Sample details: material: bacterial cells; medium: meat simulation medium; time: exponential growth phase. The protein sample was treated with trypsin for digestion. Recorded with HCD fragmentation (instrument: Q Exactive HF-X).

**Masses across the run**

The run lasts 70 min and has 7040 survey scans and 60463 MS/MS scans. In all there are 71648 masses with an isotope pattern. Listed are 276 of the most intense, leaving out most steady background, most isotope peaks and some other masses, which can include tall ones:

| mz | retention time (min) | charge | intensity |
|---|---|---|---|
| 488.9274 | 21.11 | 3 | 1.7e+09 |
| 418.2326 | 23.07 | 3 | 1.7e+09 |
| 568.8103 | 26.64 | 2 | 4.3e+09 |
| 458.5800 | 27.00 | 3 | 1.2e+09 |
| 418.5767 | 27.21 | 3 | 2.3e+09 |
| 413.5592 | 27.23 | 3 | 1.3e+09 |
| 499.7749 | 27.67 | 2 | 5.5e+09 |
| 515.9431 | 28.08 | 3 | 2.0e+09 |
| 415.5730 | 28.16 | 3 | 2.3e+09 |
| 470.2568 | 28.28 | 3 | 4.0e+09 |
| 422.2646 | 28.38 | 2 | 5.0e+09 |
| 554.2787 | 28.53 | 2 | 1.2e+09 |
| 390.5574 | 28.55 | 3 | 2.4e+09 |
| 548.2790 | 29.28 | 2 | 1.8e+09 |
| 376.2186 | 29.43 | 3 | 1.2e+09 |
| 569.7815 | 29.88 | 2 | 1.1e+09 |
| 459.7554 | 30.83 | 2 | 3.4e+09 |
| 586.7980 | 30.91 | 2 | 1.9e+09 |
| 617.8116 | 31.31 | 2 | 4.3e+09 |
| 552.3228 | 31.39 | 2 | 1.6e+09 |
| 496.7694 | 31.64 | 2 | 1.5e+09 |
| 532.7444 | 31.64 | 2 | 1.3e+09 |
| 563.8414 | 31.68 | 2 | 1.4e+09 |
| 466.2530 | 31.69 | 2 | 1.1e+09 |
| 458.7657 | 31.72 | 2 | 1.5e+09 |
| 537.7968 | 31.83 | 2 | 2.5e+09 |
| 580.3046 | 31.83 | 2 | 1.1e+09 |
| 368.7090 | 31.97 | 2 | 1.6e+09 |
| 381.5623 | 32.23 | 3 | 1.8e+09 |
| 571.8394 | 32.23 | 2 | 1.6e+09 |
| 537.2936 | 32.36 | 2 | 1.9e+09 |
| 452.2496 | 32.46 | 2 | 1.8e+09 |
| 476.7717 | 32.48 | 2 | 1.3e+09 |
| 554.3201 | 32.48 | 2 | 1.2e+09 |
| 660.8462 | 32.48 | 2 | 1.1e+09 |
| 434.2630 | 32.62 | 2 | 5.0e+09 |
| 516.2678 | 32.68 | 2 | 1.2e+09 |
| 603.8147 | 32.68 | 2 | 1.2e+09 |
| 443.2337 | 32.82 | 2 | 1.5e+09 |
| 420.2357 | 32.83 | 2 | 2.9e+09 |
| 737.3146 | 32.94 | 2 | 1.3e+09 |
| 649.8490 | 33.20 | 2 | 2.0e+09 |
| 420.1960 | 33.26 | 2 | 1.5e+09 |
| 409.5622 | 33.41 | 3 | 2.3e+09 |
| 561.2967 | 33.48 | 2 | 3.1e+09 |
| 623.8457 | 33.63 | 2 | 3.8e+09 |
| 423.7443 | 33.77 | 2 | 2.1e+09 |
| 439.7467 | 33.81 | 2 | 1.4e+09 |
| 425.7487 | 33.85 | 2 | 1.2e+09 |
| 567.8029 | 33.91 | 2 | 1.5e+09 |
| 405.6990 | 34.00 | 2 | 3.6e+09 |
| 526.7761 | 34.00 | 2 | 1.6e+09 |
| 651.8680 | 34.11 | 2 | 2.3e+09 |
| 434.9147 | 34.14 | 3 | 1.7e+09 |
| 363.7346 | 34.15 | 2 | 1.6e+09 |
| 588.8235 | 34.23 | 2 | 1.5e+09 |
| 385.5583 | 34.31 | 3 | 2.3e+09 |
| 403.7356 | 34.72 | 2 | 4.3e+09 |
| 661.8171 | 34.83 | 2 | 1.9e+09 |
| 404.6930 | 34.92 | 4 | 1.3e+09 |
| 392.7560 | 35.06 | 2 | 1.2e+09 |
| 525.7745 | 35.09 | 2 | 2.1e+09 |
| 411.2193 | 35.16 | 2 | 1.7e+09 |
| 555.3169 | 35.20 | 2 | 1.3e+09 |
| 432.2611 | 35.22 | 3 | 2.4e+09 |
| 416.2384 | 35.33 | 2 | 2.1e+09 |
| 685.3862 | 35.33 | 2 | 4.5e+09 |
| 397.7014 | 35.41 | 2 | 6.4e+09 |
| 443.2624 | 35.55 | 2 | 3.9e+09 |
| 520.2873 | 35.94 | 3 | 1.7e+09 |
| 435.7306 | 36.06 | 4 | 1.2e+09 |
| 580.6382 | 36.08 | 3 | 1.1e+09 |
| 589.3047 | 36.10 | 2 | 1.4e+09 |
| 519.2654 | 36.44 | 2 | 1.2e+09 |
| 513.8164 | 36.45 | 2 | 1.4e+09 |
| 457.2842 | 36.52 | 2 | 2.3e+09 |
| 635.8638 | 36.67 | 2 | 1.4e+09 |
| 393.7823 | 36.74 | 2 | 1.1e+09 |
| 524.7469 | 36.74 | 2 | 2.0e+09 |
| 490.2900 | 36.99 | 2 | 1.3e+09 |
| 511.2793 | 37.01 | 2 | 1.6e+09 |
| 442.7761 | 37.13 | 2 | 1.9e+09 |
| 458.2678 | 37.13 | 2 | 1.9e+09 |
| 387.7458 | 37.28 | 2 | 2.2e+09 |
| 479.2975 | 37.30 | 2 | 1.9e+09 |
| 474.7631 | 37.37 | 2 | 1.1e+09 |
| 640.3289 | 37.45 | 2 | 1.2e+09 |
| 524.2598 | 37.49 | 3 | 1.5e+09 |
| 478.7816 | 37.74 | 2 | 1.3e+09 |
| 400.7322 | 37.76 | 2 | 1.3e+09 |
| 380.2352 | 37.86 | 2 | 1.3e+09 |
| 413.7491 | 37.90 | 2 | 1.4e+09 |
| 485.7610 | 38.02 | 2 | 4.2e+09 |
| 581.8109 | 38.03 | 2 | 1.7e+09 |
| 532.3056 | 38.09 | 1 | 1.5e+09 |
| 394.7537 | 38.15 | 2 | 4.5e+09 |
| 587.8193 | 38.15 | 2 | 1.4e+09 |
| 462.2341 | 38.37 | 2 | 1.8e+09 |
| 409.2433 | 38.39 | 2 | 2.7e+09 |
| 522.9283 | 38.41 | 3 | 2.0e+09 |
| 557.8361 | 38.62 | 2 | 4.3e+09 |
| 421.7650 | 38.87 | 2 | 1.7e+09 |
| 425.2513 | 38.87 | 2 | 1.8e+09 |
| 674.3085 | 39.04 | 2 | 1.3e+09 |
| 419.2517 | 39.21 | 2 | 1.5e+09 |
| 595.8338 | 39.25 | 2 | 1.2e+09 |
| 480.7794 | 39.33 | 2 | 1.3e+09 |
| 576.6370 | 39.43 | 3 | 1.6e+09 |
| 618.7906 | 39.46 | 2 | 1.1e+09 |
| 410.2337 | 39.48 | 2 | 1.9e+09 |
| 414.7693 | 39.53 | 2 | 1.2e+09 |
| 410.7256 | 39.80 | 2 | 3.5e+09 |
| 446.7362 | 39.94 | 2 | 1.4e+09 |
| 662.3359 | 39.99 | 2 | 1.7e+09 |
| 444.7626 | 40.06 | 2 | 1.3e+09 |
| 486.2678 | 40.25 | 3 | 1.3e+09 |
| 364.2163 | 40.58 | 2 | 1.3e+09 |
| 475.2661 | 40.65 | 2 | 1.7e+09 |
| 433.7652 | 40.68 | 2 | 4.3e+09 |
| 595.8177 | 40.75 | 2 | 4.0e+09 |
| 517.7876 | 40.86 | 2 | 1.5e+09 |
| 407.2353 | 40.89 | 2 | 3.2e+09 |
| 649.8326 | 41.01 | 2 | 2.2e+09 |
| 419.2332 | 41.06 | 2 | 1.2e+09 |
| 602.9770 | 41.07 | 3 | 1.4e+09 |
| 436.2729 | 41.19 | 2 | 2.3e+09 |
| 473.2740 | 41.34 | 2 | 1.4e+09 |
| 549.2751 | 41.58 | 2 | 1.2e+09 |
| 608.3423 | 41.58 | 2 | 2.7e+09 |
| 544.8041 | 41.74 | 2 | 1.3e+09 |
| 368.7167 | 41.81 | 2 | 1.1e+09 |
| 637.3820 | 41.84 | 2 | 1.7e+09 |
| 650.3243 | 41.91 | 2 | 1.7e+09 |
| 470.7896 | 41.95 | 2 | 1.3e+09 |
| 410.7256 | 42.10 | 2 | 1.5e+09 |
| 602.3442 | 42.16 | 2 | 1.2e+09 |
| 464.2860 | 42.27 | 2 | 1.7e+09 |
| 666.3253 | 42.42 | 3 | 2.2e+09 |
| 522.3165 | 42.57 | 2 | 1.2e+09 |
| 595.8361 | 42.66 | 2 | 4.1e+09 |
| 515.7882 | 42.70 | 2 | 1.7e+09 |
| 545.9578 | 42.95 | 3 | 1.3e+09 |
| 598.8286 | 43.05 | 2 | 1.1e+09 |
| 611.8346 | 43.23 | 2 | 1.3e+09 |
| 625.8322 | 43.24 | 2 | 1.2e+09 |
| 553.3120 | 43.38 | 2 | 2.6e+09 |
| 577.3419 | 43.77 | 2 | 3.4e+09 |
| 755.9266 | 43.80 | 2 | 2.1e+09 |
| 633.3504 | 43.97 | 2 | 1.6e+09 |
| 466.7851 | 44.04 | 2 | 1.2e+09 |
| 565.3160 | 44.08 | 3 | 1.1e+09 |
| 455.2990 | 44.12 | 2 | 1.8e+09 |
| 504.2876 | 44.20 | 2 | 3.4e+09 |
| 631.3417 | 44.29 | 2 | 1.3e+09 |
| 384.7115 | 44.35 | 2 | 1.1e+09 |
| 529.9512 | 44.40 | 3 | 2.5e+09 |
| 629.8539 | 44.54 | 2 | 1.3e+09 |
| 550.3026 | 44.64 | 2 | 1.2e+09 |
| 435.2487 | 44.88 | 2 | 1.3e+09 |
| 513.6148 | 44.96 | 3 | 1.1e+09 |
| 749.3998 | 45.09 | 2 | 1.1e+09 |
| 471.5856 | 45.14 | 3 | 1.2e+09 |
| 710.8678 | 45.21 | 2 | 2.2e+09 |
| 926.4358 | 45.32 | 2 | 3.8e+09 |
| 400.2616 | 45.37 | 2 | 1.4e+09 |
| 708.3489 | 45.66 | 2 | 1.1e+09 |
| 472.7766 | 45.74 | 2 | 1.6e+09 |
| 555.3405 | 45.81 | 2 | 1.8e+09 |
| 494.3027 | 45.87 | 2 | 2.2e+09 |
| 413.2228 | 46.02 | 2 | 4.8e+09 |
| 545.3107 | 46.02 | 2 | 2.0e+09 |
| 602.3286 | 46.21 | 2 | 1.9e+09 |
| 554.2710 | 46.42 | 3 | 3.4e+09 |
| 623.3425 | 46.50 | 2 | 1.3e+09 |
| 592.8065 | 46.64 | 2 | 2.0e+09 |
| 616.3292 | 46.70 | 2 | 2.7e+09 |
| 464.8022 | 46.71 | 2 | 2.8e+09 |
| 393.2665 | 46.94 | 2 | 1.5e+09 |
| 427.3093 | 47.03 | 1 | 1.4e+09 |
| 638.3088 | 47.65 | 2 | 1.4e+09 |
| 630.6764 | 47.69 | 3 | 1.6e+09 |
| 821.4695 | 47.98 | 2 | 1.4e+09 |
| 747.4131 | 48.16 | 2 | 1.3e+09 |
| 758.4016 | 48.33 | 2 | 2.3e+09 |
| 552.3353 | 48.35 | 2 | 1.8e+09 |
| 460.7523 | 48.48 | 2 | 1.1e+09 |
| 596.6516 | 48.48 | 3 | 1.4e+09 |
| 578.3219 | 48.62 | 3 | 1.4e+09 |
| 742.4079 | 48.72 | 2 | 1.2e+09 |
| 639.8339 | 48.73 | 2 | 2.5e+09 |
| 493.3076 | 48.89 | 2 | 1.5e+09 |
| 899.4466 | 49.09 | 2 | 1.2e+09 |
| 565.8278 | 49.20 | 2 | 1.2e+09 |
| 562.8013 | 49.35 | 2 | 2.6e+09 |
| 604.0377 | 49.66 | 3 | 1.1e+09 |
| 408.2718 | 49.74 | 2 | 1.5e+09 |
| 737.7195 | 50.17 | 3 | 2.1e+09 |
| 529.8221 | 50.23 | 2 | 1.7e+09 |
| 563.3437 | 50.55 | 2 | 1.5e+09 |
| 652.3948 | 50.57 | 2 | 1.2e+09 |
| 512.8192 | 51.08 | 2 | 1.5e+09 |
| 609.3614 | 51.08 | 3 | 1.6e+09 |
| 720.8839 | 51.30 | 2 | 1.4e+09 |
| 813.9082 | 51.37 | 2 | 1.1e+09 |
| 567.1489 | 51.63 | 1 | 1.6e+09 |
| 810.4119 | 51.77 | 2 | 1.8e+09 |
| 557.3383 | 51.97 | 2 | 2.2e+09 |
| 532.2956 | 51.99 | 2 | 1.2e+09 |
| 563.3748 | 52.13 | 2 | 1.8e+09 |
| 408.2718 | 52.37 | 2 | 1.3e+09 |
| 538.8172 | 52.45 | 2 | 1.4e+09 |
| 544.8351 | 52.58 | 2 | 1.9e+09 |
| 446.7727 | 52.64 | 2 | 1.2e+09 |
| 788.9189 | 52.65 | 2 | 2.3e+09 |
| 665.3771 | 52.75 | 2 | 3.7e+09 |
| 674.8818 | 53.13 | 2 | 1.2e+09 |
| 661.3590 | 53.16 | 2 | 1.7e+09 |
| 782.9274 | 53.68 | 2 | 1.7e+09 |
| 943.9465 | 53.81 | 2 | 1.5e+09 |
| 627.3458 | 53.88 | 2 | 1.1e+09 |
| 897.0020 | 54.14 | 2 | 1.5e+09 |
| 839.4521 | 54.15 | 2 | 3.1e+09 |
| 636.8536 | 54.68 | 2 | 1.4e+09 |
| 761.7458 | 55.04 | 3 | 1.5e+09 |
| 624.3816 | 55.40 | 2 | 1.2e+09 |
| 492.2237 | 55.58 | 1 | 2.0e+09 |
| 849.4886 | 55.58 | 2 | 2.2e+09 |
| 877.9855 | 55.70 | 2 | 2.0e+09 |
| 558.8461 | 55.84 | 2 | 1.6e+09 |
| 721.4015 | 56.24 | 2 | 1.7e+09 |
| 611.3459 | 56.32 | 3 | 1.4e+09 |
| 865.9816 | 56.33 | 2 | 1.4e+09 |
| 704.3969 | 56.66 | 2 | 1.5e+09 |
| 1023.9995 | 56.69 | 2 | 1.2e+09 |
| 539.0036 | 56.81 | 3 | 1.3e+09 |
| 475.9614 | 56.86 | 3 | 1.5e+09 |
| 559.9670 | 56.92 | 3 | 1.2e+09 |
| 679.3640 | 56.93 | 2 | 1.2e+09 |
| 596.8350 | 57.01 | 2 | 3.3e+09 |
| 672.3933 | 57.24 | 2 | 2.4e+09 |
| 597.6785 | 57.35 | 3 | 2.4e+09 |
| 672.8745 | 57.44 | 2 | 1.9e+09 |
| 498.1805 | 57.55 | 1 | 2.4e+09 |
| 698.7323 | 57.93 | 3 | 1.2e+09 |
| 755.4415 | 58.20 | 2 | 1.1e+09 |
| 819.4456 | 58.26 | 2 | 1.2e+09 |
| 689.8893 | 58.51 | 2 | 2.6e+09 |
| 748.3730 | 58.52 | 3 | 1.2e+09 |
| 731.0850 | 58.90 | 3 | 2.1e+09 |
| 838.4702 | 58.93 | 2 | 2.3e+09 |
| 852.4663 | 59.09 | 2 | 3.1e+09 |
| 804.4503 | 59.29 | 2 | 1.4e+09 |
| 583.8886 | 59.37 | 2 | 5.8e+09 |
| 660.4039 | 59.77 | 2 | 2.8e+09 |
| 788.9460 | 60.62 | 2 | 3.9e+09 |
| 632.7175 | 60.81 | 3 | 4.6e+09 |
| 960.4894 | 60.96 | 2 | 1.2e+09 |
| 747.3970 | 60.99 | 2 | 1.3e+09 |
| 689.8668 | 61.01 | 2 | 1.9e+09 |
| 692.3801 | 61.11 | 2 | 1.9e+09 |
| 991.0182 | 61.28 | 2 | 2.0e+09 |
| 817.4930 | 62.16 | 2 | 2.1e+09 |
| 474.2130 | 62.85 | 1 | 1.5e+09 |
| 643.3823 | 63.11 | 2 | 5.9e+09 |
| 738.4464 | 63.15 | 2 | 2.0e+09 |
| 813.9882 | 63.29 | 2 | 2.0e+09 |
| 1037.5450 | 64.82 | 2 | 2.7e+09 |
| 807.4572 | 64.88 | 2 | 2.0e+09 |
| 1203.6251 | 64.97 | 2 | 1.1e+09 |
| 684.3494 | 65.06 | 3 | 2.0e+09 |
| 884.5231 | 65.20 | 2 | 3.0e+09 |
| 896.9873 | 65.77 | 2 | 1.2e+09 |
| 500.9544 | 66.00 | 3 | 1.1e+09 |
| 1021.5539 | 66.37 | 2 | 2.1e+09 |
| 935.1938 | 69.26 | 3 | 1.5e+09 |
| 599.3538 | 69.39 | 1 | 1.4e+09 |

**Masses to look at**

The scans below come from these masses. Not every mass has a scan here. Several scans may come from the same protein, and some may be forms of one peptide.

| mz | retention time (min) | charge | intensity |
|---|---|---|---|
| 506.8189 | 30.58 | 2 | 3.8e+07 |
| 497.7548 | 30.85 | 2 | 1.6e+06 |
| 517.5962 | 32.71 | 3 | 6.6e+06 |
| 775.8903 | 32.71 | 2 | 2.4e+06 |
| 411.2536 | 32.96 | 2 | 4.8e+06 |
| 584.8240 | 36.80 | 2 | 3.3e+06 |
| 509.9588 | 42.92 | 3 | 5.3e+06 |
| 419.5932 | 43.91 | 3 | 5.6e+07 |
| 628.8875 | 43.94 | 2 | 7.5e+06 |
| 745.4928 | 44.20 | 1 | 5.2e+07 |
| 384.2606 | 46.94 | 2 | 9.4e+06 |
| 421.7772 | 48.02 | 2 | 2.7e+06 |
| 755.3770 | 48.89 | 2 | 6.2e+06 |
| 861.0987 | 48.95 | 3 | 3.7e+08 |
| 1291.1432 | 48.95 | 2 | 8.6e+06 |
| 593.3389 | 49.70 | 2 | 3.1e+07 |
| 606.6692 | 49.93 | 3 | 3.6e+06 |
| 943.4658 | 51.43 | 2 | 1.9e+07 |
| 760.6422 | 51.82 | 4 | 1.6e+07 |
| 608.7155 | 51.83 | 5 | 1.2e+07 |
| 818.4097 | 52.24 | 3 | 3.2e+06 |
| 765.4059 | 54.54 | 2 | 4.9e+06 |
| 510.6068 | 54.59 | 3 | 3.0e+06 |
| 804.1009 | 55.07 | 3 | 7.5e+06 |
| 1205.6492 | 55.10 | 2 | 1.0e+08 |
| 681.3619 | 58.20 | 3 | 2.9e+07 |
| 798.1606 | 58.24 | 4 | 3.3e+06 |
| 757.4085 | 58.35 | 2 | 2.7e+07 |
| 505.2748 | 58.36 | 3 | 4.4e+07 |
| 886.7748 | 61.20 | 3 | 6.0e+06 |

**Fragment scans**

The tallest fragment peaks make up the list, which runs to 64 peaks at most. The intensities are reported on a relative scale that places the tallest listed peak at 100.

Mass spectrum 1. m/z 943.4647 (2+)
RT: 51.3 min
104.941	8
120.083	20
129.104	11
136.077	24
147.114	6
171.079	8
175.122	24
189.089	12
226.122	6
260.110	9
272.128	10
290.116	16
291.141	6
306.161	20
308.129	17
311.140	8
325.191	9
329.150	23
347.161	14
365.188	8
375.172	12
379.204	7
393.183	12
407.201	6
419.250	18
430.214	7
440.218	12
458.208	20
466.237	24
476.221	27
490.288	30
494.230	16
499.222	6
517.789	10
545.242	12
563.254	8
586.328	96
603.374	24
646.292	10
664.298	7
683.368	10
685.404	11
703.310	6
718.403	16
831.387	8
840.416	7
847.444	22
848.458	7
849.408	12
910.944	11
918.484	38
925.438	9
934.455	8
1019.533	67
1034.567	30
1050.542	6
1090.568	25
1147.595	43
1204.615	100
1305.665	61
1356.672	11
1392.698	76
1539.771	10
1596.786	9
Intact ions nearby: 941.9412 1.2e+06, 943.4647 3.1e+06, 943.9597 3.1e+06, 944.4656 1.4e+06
Peak annotations: 175.122 y1, 306.161 y2, 419.250 y3, 490.288 y4, 603.374 y5, 718.403 y6, 847.444 y7, 918.484 y8, 1019.533 y9, 1090.568 y10, 1147.595 y11, 1204.615 y12, 1305.665 y13, 1392.698 y14, 1539.771 y15, 1596.786 y16, 189.089 b2, 347.161 b4, 494.230 b5, 840.416 y17-H2O++, 171.079 b2-H2O, 272.128 b3-H2O, 329.150 b4-H2O, 476.221 b5-H2O, 563.254 b6-H2O, 664.298 b7-H2O, 466.237 a5, 934.455 precursor-H2O++, 393.183 internal STGF, 120.083 immonium F
Top hit: TSTGFSTGGATAEDIALMR
Confidence in the match: 0.99

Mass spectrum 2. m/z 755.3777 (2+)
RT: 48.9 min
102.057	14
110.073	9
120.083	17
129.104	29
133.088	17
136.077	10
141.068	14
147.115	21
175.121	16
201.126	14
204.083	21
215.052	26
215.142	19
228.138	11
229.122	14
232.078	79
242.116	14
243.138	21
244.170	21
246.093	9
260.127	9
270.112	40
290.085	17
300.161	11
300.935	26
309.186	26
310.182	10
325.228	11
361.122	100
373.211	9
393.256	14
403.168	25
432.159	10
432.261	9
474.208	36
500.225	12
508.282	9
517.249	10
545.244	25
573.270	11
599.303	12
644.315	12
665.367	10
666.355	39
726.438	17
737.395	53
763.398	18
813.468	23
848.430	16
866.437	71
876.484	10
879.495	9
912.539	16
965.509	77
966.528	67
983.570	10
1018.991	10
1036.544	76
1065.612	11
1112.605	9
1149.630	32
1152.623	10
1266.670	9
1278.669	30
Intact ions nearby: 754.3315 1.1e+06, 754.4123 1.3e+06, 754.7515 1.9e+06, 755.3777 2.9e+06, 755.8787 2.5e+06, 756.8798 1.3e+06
Peak annotations: 147.115 y1, 393.256 y3, 508.282 y4, 666.355 y6, 737.395 y7, 866.437 y8, 965.509 y9, 1036.544 y10, 1149.630 y11, 1278.669 y12, 232.078 b2, 361.122 b3, 474.208 b4, 545.244 b5, 644.315 b6, 129.104 y1-H2O, 848.430 y8-H2O, 204.083 a2, 517.249 a5, 201.126 internal VE-CO, 215.142 internal EL-CO, 229.122 internal VE, 243.138 internal EL, 290.085 internal C[+57.0215]E, 300.161 internal AVE, 403.168 internal C[+57.0215]EL, 102.057 immonium E, 120.083 immonium F
Top hit: AC[+57.0215]ELAVEAGTDFVK
Confidence in the match: 0.99

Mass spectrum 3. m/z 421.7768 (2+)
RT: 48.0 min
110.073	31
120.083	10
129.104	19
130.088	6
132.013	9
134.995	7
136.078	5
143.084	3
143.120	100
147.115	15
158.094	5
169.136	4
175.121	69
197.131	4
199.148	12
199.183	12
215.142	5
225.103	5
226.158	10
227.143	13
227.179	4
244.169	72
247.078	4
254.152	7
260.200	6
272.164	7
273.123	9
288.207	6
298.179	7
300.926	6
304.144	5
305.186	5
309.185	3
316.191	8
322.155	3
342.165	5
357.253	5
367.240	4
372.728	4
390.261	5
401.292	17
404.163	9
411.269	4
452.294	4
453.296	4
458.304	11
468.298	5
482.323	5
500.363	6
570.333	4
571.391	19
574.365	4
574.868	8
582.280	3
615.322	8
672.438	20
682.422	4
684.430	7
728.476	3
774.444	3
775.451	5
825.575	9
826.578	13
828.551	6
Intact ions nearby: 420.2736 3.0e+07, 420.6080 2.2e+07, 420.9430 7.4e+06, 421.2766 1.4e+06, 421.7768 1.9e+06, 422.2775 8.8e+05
Peak annotations: 147.115 y1, 244.169 y2, 357.253 y3, 458.304 y4, 571.391 y5, 672.438 y6, 272.164 b2, 129.104 y1-H2O, 130.088 y1-NH3, 226.158 y2-H2O, 227.143 y2-NH3, 254.152 b2-H2O, 367.240 b3-H2O, 143.120 a1, 298.179 internal TIT-H2O, 316.191 internal TIT
Top hit: [+57.0215]-LTITIPK
Confidence in the match: 0.90

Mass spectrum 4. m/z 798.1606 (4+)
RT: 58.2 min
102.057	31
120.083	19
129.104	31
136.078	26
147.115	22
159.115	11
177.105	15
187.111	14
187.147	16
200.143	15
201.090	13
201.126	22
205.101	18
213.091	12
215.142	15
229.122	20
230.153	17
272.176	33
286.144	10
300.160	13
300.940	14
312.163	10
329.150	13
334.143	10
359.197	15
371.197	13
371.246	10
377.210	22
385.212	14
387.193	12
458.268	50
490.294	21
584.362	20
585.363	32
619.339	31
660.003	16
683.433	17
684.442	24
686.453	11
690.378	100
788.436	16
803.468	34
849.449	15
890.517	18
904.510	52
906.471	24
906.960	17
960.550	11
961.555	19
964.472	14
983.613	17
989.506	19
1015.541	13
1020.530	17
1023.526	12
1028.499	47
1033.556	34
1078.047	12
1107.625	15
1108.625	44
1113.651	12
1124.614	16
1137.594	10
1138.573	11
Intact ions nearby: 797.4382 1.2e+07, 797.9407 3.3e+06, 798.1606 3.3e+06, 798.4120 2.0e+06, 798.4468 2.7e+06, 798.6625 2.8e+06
Peak annotations: 147.115 y1, 377.210 y3, 490.294 y4, 619.339 y5, 690.378 y6, 803.468 y7, 904.510 y8, 1033.556 y9, 1138.573 y20++, 230.153 b2, 359.197 b3, 458.268 b4, 1028.499 b18++, 129.104 y1-H2O, 1015.541 y9-H2O, 102.057 immonium E
Top hit: TKEVPELDDELAKDIDN[+0.9840]EVETLAELTEK as its M+2 isotope
Confidence in the match: 0.90

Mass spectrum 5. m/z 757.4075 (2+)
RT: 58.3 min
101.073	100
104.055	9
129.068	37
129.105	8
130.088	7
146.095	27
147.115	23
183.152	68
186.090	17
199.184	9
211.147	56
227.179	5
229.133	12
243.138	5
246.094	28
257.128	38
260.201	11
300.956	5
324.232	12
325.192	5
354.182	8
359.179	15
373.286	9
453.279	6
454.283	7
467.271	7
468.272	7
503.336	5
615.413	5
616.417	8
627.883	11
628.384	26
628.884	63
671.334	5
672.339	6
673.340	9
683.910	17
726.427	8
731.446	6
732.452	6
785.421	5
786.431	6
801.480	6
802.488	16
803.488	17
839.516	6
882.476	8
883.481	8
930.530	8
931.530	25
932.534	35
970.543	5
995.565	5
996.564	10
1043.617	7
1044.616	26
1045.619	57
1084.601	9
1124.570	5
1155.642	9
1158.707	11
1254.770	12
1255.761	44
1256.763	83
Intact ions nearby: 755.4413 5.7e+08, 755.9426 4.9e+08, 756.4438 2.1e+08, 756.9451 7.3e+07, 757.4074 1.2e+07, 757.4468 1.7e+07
Peak annotations: 147.115 y1, 260.201 y2, 373.286 y3, 726.427 y6, 839.516 y7, 1084.601 y9, 1155.642 y10, 246.094 b2, 359.179 b3, 129.105 y1-H2O, 130.088 y1-NH3, 104.055 immonium M
Top hit: MNLANMIDHTLLK
Confidence in the match: 0.90

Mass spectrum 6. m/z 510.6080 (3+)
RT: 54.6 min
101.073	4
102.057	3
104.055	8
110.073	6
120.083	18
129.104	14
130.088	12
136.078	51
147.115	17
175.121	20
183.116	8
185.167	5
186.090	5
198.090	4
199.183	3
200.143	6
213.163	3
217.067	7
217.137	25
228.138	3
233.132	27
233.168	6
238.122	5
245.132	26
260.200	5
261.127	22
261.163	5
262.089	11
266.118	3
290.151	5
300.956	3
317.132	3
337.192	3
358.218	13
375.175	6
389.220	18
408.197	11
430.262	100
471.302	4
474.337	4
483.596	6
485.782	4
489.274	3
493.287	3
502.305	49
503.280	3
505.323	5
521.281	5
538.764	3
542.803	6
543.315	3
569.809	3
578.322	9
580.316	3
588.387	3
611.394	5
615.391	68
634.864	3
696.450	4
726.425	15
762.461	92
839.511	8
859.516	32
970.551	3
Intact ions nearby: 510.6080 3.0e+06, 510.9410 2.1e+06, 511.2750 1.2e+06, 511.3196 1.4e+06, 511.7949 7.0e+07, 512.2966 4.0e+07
Compared with scan 5, this peptide measures about 16.00 Da heavier. Recurring here: that scan's y1, y2, y6 and y7. Moved by the same mass: that scan's b2 to 262.089, b3 to 375.175.
Peak annotations: 147.115 y1, 260.200 y2, 474.337 y4, 611.394 y5, 726.425 y6, 839.511 y7, 970.551 y8, 485.782 y8++, 542.803 y9++, 578.322 y10++, 634.864 y11++, 262.089 b2, 375.175 b3, 129.104 y1-H2O, 130.088 y1-NH3, 569.809 y10-NH3++, 198.090 b2-CH4SO, 489.274 precursor-CH4SO+++, 104.055 immonium M, 110.073 immonium H
Top hit: M[+15.9949]NLANMIDHTLLK
Confidence in the match: 0.90

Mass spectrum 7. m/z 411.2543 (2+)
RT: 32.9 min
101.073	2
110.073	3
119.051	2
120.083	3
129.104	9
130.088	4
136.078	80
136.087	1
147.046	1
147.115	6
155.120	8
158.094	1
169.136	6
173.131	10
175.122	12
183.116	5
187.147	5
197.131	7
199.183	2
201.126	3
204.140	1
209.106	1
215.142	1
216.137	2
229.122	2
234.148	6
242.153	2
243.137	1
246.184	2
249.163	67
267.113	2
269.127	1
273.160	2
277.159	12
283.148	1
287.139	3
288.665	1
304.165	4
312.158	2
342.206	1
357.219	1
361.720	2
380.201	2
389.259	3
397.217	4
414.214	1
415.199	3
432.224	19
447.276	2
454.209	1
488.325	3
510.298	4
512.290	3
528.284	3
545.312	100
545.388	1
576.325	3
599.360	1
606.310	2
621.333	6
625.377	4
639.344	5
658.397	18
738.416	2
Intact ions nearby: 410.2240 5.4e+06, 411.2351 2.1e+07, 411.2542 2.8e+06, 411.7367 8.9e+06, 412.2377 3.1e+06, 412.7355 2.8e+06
Peak annotations: 147.115 y1, 246.184 y2, 512.290 y4, 625.377 y5, 197.131 b2, 447.276 b4, 576.325 b5, 288.665 b5++, 129.104 y1-H2O, 130.088 y1-NH3, 357.219 y3-H2O, 169.136 a2, 110.073 immonium H
Top hit: [+26.0157]-VAIHEVK
Confidence in the match: 0.35
Could also be: none of these (confidence 0.65)

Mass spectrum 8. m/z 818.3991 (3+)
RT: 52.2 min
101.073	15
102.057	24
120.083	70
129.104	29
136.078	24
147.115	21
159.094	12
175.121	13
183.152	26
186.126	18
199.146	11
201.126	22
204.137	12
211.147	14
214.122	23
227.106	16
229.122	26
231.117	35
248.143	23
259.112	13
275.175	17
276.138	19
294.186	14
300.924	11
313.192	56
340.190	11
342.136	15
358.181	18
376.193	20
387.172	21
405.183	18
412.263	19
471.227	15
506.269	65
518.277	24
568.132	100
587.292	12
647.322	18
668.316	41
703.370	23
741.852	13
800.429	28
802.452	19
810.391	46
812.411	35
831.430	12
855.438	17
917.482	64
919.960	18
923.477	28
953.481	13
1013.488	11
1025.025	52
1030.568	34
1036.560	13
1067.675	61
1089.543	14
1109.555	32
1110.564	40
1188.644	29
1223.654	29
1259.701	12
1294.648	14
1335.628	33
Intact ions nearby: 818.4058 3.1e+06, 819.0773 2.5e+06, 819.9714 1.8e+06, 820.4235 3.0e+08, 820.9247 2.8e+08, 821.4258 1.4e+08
Peak annotations: 147.115 y1, 204.137 y2, 275.175 y3, 703.370 y7, 831.430 y8, 1335.628 y12, 668.316 y12++, 741.852 y13++, 471.227 b5, 129.104 y1-H2O, 186.126 y2-H2O, 1089.543 y20-H2O++, 953.481 b10-H2O, 101.073 a2, 102.057 immonium E, 120.083 immonium F, 136.078 immonium Y
Top hit: AGENVSVNVTFPEDYQAEDLAGK
Confidence in the match: 0.90

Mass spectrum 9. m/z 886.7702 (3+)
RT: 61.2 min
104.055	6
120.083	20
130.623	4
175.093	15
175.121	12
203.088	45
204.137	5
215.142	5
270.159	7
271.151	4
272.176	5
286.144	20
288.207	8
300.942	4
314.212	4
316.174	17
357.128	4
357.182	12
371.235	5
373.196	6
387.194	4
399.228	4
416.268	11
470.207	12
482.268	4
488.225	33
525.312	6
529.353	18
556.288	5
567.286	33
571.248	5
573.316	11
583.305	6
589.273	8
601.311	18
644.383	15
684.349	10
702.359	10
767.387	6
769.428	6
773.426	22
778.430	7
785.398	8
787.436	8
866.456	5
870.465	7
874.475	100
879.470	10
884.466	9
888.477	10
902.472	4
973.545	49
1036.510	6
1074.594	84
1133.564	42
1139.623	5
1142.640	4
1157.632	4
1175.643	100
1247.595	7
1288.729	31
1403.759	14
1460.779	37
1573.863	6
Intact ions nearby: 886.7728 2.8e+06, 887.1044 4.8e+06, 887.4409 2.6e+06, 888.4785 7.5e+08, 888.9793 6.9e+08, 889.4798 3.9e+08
Peak annotations: 204.137 y2, 1036.510 y9, 1133.564 y10, 567.286 y10++, 120.083 immonium F
Top hit: AENYSLELGSNSFIPGFEEQLEGK
Confidence in the match: 0.60
Could also be: none of these (confidence 0.40)

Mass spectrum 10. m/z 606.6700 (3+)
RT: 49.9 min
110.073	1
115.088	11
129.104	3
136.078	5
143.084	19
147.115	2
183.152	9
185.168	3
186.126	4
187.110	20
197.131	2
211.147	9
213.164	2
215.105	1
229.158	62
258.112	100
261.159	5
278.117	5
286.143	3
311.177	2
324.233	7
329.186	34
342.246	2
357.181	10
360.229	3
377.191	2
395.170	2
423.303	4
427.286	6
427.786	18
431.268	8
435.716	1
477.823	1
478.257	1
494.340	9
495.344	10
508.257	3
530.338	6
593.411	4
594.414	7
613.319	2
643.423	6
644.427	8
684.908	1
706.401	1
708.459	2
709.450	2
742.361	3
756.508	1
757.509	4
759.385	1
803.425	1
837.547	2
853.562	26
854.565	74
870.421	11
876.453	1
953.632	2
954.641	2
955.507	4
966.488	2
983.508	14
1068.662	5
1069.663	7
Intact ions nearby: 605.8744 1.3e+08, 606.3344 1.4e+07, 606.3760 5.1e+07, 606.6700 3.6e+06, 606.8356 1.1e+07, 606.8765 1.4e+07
Peak annotations: 876.453 y7, 803.425 y13++, 213.164 b2, 185.168 a2
Top hit: VIIETC[+57.0215]LLTDEEKVR
Confidence in the match: 0.60
Could also be: none of these (confidence 0.40)

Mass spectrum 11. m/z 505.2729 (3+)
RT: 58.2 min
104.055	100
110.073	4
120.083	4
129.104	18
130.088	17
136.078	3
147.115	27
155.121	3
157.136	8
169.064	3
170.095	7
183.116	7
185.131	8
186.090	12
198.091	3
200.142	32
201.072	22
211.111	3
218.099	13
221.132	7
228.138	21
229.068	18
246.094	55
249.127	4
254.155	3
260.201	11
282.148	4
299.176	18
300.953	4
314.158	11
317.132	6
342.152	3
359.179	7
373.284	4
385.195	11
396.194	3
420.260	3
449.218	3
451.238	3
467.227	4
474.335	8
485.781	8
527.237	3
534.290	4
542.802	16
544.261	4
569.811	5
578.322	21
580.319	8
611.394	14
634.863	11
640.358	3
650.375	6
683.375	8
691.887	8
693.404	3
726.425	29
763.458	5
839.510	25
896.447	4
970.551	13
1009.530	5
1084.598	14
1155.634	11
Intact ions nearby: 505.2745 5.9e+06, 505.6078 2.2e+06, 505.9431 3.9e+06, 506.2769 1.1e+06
The same neutral mass as scan 5, at another charge and at about the same time. Shared peaks include scan 5's b3, y1, y2, y3, y6, y7, y9 and y10.
Peak annotations: 147.115 y1, 260.201 y2, 373.284 y3, 474.335 y4, 611.394 y5, 726.425 y6, 839.510 y7, 420.260 y7++, 970.551 y8, 485.781 y8++, 1084.598 y9, 542.802 y9++, 1155.634 y10, 578.322 y10++, 634.863 y11++, 691.887 y12++, 246.094 b2, 359.179 b3, 544.261 b5, 129.104 y1-H2O, 130.088 y1-NH3, 534.290 y9-NH3++, 569.811 y10-NH3++, 683.375 y12-NH3++, 229.068 b2-NH3, 342.152 b3-NH3, 527.237 b5-NH3, 218.099 a2, 157.136 internal LA-CO, 185.131 internal LA, 186.090 internal AN, 200.142 internal NL-CO, 228.138 internal NL, 299.176 internal NLA, 317.132 internal ANM, 104.055 immonium M, 110.073 immonium H
Top hit: MNLANMIDHTLLK
Confidence in the match: 0.99

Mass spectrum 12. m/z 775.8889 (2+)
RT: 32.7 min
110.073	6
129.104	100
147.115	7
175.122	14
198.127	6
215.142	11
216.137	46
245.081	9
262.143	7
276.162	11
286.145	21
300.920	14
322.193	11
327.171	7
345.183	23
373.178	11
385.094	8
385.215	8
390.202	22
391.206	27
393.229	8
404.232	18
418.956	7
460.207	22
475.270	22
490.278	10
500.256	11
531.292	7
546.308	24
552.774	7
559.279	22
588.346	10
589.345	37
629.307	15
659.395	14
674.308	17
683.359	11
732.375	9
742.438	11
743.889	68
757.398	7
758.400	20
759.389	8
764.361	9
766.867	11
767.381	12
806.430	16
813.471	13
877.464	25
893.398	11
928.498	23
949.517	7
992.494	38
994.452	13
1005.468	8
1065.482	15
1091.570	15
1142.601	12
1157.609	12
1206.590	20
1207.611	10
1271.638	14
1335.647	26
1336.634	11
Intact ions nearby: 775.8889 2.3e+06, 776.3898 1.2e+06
Peak annotations: 175.122 y1, 404.232 y4, 475.270 y5, 546.308 y6, 659.395 y7, 806.430 y8, 877.464 y9, 992.494 y10, 1091.570 y11, 1206.590 y12, 1335.647 y13, 732.375 y14++, 216.137 b2, 345.183 b3, 460.207 b4, 559.279 b5, 674.308 b6, 373.178 b7++, 1005.468 b9, 813.471 y9-CH4SO, 928.498 y10-CH4SO, 1142.601 y12-CH4SO, 1271.638 y13-CH4SO, 198.127 b2-H2O, 327.171 b3-H2O, 629.307 b13-H2O++, 743.889 precursor-CH4SO++, 767.381 precursor-NH3++, 286.145 internal VDA
Top hit: SKEDVDAM[+15.9949]IAAGATR
Confidence in the match: 0.99

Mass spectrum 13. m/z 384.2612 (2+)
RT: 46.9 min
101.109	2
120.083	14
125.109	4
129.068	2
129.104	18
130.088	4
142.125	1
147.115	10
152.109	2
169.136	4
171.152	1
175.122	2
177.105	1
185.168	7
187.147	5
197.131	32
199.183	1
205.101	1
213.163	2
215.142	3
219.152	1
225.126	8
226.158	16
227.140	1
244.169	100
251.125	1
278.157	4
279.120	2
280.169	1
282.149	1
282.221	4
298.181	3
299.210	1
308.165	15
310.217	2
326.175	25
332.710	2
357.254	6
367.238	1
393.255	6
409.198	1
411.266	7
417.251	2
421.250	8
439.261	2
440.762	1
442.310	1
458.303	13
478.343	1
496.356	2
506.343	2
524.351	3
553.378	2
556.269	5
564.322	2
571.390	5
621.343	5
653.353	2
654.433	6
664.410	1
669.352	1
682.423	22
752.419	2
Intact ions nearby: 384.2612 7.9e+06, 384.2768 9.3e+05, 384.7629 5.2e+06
Compared with scan 3, the neutral mass is about 75.03 Da lighter. Shared peaks include scan 3's y1, y2, y3, y4 and y5. Moved by the same mass: scan 3's b2 to 197.131.
Peak annotations: 147.115 y1, 244.169 y2, 357.254 y3, 458.303 y4, 571.390 y5, 654.433 y6, 197.131 b2, 310.217 b3, 411.266 b4, 524.351 b5, 129.104 y1-H2O, 130.088 y1-NH3, 226.158 y2-H2O, 227.140 y2-NH3, 553.378 y5-H2O, 393.255 b4-H2O, 506.343 b5-H2O, 169.136 a2, 282.221 a3, 496.356 a5, 187.147 internal IT-CO, 215.142 internal IT, 280.169 internal T[-18.0106]IT-H2O, 298.181 internal T[-18.0106]IT, 101.109 immonium K
Top hit: LT[-18.0106]ITIPK
Confidence in the match: 0.90

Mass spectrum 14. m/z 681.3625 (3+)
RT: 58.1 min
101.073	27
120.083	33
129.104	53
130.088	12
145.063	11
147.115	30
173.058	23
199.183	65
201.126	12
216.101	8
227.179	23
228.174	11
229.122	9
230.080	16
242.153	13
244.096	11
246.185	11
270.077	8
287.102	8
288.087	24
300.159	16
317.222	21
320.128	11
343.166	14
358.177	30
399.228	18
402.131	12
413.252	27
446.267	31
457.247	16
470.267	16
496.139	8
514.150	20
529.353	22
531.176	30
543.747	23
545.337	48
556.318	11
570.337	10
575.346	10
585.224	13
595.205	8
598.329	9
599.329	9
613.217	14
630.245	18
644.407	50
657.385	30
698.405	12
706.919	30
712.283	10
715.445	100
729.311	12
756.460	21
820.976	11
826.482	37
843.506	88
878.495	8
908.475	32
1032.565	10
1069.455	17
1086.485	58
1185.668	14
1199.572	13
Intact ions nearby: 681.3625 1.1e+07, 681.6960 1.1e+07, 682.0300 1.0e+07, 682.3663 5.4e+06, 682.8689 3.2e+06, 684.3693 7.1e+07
Peak annotations: 147.115 y1, 246.185 y2, 317.222 y3, 446.267 y4, 545.337 y5, 644.407 y6, 715.445 y7, 843.506 y8, 1185.668 y11, 657.385 y12++, 706.919 y13++, 756.460 y14++, 820.976 y15++, 173.058 b2, 288.087 b3, 402.131 b4, 531.176 b5, 630.245 b6, 729.311 b7, 1086.485 b10, 543.747 b10++, 1199.572 b11, 129.104 y1-H2O, 130.088 y1-NH3, 228.174 y2-H2O, 826.482 y8-NH3, 413.252 y8-H2O++, 270.077 b3-H2O, 514.150 b5-NH3, 613.217 b6-NH3, 712.283 b7-NH3, 1069.455 b10-NH3, 145.063 a2, 201.126 internal EV-CO, 216.101 internal NE-CO, 229.122 internal EV, 230.080 internal DN, 242.153 internal IQ, 244.096 internal NE, 287.102 internal GDN, 300.159 internal VEA, 343.166 internal NEV, 358.177 internal KND, 399.228 internal AVVE, 457.247 internal VKND, 101.073 immonium Q
Top hit: DGDNEVVKNDIQAVVEAVK
Confidence in the match: 0.99

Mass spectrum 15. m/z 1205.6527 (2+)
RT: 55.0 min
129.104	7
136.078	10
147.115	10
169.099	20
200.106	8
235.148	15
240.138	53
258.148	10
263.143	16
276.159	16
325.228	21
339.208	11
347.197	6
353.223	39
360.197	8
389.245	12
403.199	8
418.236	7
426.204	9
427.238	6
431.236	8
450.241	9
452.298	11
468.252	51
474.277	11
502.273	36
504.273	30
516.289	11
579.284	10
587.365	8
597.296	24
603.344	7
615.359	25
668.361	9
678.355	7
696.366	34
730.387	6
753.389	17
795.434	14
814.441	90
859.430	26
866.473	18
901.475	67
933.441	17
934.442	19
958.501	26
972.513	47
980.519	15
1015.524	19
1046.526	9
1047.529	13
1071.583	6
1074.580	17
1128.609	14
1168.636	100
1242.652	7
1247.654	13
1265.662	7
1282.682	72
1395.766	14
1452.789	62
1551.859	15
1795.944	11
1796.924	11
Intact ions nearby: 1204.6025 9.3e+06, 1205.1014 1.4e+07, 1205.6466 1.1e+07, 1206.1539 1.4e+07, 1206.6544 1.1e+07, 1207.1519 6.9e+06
Peak annotations: 147.115 y1, 276.159 y2, 389.245 y3, 504.273 y4, 603.344 y5, 814.441 y7, 901.475 y8, 972.513 y9, 1071.583 y10, 1168.636 y11, 1282.682 y12, 1395.766 y13, 1452.789 y14, 1551.859 y15, 1795.944 y17, 1074.580 y21++, 263.143 b2, 360.197 b3, 431.236 b4, 502.273 b5, 615.359 b6, 730.387 b7, 859.430 b8, 958.501 b9, 1015.524 b10, 1128.609 b11, 1242.652 b12, 129.104 y1-H2O, 258.148 y2-H2O, 1265.662 y12-NH3, 235.148 a2, 474.277 a5, 587.365 a6, 169.099 internal PA, 240.138 internal PAA, 353.223 internal PAAI, 426.204 internal PNVD, 468.252 internal PAAID, 597.296 internal PAAIDE, 136.078 immonium Y
Top hit: VYPAAIDEVGINPVASPNVDIEK
Confidence in the match: 0.99
Probably co-isolated: GVAQALADSDAYSIIGGGDSAAAAEK, charge 2, m/z 1204.60; its peaks: 347.197 y3, 418.236 y4, 427.238 b5, 933.441 y11, 1046.526 y12

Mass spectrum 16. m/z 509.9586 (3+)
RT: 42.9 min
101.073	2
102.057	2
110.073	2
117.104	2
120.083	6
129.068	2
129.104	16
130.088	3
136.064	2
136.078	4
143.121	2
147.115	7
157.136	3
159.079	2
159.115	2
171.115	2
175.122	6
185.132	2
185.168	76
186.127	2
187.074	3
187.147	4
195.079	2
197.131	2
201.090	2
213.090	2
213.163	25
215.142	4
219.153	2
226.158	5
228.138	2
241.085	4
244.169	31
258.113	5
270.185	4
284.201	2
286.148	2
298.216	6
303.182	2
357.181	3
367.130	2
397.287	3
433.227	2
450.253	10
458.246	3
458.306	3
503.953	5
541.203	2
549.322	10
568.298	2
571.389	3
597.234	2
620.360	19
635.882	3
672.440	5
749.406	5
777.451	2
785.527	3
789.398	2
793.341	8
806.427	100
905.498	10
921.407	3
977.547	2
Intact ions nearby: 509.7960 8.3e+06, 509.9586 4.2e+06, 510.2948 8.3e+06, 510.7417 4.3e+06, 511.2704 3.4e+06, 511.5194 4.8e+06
Relative to scan 3, this peptide measures about 685.31 Da heavier. Shared peaks include that scan's y1, y2, y4, y5 and y6.
Peak annotations: 147.115 y1, 244.169 y2, 458.306 y4, 571.389 y5, 672.440 y6, 785.527 y7, 635.882 y12++, 258.113 b2, 129.104 y1-H2O, 130.088 y1-NH3, 226.158 y2-H2O, 241.085 b2-NH3, 541.203 b5-NH3, 597.234 b6-H2O, 101.073 a1, 503.953 precursor-H2O+++, 102.057 immonium E
Top hit: QEGNEGKLTITIPK
Confidence in the match: 0.99

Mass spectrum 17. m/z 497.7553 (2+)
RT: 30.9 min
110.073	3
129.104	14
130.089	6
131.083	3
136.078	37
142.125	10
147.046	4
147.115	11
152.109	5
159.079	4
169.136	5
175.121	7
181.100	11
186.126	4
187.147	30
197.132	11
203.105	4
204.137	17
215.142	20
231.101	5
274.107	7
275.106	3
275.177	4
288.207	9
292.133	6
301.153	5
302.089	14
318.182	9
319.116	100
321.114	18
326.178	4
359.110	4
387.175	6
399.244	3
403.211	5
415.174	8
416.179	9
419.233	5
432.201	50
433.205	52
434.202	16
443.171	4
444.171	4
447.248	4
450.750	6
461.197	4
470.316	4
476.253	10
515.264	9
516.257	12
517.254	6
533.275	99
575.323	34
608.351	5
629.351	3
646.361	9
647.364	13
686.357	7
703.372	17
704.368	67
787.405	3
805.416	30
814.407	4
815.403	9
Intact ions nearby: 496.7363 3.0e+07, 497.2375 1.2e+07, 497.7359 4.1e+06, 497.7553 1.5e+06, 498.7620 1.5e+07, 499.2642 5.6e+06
Against scan 8, the neutral mass is about 1458.68 Da lighter. Recurring here: that scan's y1, y2, y3 and y7.
Peak annotations: 147.115 y1, 204.137 y2, 275.177 y3, 703.372 y7, 292.133 b2, 129.104 y1-H2O, 130.089 y1-NH3, 186.126 y2-H2O, 814.407 y8-NH3, 275.106 b2-NH3, 136.078 immonium Y
Top hit: YQAEDLAGK
Confidence in the match: 0.70
Could also be: none of these (confidence 0.30)

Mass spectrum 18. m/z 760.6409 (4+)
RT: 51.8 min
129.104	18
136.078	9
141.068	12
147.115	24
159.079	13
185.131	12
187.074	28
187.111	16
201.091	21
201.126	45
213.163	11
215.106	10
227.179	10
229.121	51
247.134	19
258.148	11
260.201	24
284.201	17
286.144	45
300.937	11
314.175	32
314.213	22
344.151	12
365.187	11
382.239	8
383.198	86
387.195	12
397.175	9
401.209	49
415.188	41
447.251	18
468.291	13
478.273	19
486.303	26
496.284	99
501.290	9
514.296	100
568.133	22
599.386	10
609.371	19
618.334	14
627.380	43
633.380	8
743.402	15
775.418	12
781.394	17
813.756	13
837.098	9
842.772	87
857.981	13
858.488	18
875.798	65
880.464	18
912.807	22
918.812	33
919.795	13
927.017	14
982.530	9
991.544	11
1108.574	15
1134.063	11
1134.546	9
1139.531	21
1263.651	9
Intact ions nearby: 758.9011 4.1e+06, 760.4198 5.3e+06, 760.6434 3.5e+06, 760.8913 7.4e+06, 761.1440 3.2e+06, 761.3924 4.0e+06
Peak annotations: 147.115 y1, 260.201 y2, 633.380 y11++, 858.488 y15++, 927.017 y16++, 775.418 y20+++, 813.756 y21+++, 1263.651 y22++, 842.772 y22+++, 875.798 y23+++, 918.812 y24+++, 187.074 b2, 286.144 b3, 415.188 b4, 129.104 y1-H2O, 982.530 y17-NH3++, 397.175 b4-H2O, 159.079 a2, 258.148 a3, 387.195 a4, 314.175 internal ELA, 344.151 internal DVE
Top hit: ADVEVSDEDVQHELAHLQSHQAELVLK
Confidence in the match: 0.90

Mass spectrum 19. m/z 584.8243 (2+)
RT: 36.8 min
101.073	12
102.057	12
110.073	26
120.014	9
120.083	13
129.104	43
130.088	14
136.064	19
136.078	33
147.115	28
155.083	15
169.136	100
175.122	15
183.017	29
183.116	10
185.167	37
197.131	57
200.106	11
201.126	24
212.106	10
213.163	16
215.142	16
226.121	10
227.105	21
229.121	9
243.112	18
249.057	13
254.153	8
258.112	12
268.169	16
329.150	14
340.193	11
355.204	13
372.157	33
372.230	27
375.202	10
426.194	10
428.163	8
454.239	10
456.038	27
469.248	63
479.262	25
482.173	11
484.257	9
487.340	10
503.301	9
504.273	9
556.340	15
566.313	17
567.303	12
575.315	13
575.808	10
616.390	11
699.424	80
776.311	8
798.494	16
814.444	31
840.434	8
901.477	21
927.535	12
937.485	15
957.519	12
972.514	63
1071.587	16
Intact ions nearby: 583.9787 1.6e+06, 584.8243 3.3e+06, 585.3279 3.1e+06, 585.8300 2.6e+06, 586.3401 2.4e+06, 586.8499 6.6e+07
Against scan 15, this peptide measures about 1241.66 Da lighter. Recurring here: that scan's y1, y4, y7, y8, y9 and y10.
Peak annotations: 147.115 y1, 504.273 y4, 814.444 y7, 901.477 y8, 972.514 y9, 1071.587 y10, 197.131 b2, 268.169 b3, 355.204 b4, 129.104 y1-H2O, 130.088 y1-NH3, 169.136 a2, 329.150 internal NVD, 102.057 immonium E
Top hit: PVASPNVDIEK
Confidence in the match: 0.99

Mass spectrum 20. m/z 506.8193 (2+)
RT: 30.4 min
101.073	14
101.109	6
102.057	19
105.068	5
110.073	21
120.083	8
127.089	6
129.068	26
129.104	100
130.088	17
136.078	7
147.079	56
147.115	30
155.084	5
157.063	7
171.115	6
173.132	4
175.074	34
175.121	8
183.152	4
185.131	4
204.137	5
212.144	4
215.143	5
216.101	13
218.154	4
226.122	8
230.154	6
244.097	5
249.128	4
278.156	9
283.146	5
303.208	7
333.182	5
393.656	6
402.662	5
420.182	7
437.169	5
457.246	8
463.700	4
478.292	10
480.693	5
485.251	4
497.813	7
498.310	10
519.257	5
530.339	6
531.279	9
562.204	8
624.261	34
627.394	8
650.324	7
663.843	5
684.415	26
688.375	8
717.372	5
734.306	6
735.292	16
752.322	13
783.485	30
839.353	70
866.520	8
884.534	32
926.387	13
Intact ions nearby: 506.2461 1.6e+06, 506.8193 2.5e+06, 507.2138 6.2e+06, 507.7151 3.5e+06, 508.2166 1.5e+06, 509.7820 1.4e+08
Peak annotations: 147.115 y1, 303.208 y3, 530.339 y5, 627.394 y6, 684.415 y7, 783.485 y8, 884.534 y9, 230.154 b2, 866.520 b9, 129.104 y1-H2O, 130.088 y1-NH3, 212.144 b2-H2O, 101.109 a1, 497.813 precursor-H2O++, 498.310 precursor-NH3++
Top hit: KTVGPNIGVK
Confidence in the match: 0.99

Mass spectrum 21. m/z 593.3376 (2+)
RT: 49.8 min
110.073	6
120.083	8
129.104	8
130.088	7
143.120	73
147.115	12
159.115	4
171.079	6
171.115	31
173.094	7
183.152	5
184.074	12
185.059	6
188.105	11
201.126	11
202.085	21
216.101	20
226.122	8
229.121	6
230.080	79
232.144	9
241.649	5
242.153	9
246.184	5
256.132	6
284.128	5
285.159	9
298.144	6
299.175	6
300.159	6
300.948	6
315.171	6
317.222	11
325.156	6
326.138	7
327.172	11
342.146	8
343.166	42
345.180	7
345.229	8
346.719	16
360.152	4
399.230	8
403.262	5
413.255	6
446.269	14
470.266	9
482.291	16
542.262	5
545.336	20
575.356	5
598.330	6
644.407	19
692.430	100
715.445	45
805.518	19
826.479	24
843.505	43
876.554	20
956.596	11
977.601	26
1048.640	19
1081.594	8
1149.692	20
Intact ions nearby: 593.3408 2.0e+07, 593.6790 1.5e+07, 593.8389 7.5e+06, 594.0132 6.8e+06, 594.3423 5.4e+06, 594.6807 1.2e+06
Compared with scan 14, the neutral mass is about 856.41 Da lighter. The peaks in common include that scan's y1, y2, y3, y4, y5, y6, y7 and y8. Moved by the same mass: that scan's b10 to 230.080 (b2 here), b11 to 343.166 (b3 here).
Peak annotations: 147.115 y1, 246.184 y2, 317.222 y3, 446.269 y4, 545.336 y5, 644.407 y6, 715.445 y7, 843.505 y8, 956.596 y9, 230.080 b2, 343.166 b3, 542.262 b5, 129.104 y1-H2O, 130.088 y1-NH3, 826.479 y8-NH3, 413.255 y8-H2O++, 325.156 b3-H2O, 326.138 b3-NH3, 202.085 a2, 315.171 a3, 299.175 internal QAV, 300.159 internal VEA, 399.230 internal AVVE
Top hit: NDIQAVVEAVK
Confidence in the match: 0.99
Probably co-isolated: AVNTGSVTATALPIHIGR, charge 3, m/z 593.34; its peaks: 171.115 b2, 232.144 y2, 285.159 b3, 345.229 y3, 482.291 y4, 692.430 y6, 805.518 y7, 876.554 y8, 977.601 y9, 1048.640 y10, 1149.692 y11

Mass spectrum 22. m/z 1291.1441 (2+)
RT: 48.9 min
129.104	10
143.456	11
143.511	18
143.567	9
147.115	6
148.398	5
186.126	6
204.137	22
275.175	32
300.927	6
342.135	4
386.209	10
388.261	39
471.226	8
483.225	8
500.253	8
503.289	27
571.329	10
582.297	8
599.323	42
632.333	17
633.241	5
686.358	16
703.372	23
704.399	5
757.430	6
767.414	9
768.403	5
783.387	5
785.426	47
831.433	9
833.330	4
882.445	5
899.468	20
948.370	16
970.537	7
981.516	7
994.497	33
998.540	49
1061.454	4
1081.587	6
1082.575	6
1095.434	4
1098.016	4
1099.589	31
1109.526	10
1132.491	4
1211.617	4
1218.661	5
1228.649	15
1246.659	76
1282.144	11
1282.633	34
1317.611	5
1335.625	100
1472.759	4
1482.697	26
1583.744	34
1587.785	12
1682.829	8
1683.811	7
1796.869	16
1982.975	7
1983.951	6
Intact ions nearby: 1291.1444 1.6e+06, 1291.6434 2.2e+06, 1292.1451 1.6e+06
Against scan 8, this peptide measures about 128.10 Da heavier. Recurring here: that scan's y1, y2, y3, y7, y8 and y12. Shifted by that mass: that scan's b5 to 599.323 (b6 here).
Peak annotations: 147.115 y1, 204.137 y2, 275.175 y3, 388.261 y4, 503.289 y5, 632.333 y6, 703.372 y7, 831.433 y8, 994.497 y9, 1109.526 y10, 1335.625 y12, 1482.697 y13, 1583.744 y14, 1796.869 y16, 1982.975 y18, 386.209 b4, 500.253 b5, 599.323 b6, 686.358 b7, 785.426 b8, 899.468 b9, 998.540 b10, 1099.589 b11, 1246.659 b12, 1472.759 b14, 1587.785 b15, 129.104 y1-H2O, 186.126 y2-H2O, 1317.611 y12-H2O, 483.225 b5-NH3, 582.297 b6-NH3, 767.414 b8-H2O, 768.403 b8-NH3, 882.445 b9-NH3, 981.516 b10-NH3, 1081.587 b11-H2O, 1228.649 b12-H2O, 571.329 a6, 757.430 a8, 1218.661 a12, 1282.144 precursor-H2O++, 1282.633 precursor-NH3++, 342.135 internal PED
Top hit: KAGENVSVNVTFPEDYQAEDLAGK
Confidence in the match: 0.99

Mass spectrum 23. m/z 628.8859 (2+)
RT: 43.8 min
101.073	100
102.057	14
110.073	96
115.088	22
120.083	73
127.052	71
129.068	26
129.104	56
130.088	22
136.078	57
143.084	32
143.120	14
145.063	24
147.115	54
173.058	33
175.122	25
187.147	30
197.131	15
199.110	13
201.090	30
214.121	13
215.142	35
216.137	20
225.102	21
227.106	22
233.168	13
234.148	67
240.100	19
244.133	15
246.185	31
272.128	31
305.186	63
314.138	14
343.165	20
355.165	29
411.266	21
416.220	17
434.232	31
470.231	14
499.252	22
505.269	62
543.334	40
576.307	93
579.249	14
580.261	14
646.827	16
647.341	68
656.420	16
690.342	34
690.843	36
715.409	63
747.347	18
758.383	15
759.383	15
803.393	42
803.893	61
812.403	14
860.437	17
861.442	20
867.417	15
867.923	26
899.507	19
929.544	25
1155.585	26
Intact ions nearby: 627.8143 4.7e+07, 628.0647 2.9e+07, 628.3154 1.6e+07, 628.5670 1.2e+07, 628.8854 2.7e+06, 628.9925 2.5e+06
Peak annotations: 147.115 y1, 246.185 y2, 715.409 y6, 929.544 y8, 215.142 b2, 129.104 y1-H2O, 130.088 y1-NH3, 197.131 b2-H2O, 411.266 b4-H2O, 187.147 a2, 102.057 immonium E
Top hit: LTITIPKEDVK
Confidence in the match: 0.90
Probably co-isolated: GDSYRPAIFFHSPEQQAAAEASK, charge 4, m/z 627.56; its peaks: 173.058 b2, 234.148 y2, 305.186 y3, 434.232 y4, 505.269 y5, 576.307 y6, 647.341 y7, 747.347 b7, 860.437 b8

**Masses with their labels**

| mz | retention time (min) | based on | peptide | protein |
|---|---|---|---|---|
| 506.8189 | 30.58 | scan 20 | KTVGPNIGVK | deoC |
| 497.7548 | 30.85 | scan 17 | YQAEDLAGK (uncertain) | tig, if the peptide is right |
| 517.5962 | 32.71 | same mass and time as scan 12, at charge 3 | SKEDVDAM[+15.9949]IAAGATR | deoC |
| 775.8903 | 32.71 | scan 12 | SKEDVDAM[+15.9949]IAAGATR | deoC |
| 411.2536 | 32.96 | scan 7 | [+26.0157]-VAIHEVK (only a guess) | tig, if the peptide is right |
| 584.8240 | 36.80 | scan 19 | PVASPNVDIEK | tig |
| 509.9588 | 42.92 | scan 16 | QEGNEGKLTITIPK | tig |
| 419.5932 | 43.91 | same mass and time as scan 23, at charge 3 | LTITIPKEDVK | tig |
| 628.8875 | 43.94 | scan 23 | LTITIPKEDVK | tig |
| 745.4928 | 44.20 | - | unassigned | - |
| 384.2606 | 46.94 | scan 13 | LT[-18.0106]ITIPK | tig |
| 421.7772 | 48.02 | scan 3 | [+57.0215]-LTITIPK | tig |
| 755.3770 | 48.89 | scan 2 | AC[+57.0215]ELAVEAGTDFVK | deoC |
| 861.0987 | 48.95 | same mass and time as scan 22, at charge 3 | KAGENVSVNVTFPEDYQAEDLAGK | tig |
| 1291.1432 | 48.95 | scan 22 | KAGENVSVNVTFPEDYQAEDLAGK | tig |
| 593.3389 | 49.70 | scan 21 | NDIQAVVEAVK | deoC |
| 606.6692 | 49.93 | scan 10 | VIIETC[+57.0215]LLTDEEKVR (uncertain) | deoC, if the peptide is right |
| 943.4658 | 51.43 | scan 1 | TSTGFSTGGATAEDIALMR | deoC |
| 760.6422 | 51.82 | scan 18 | ADVEVSDEDVQHELAHLQSHQAELVLK | tig |
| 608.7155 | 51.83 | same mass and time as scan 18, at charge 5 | ADVEVSDEDVQHELAHLQSHQAELVLK | tig |
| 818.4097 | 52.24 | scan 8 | AGENVSVNVTFPEDYQAEDLAGK | tig |
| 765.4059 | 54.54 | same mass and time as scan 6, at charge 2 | M[+15.9949]NLANMIDHTLLK | deoC |
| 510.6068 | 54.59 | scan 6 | M[+15.9949]NLANMIDHTLLK | deoC |
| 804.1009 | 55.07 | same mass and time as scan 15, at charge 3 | VYPAAIDEVGINPVASPNVDIEK | tig |
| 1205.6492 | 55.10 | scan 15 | VYPAAIDEVGINPVASPNVDIEK | tig |
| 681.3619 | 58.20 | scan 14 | DGDNEVVKNDIQAVVEAVK | deoC |
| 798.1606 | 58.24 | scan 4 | TKEVPELDDELAKDIDN[+0.9840]EVETLAELTEK as its M+2 isotope | tig |
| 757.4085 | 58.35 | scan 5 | MNLANMIDHTLLK | deoC |
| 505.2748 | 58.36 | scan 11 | MNLANMIDHTLLK | deoC |
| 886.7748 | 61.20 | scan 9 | AENYSLELGSNSFIPGFEEQLEGK (uncertain) | tig, if the peptide is right |

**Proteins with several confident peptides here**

- Scans 1, 2, 5, 6, 11, 12, 14, 20 and 21: 7 peptides of Deoxyribose-phosphate aldolase (deoC, A0A1D2K9D2). These scans cover residues 1-13, 99-117, 139-181 and 188-202 of its 221 residues. Scan 10 may belong here too.
- Scans 3, 4, 8, 13, 15, 16, 18, 19, 22 and 23: 9 peptides of Trigger factor (tig, A0A1D2L5E3). These scans cover residues 8-25, 75-97, 129-155, 207-230 and 243-270 of its 426 residues. Scans 7, 9 and 17 may belong here too.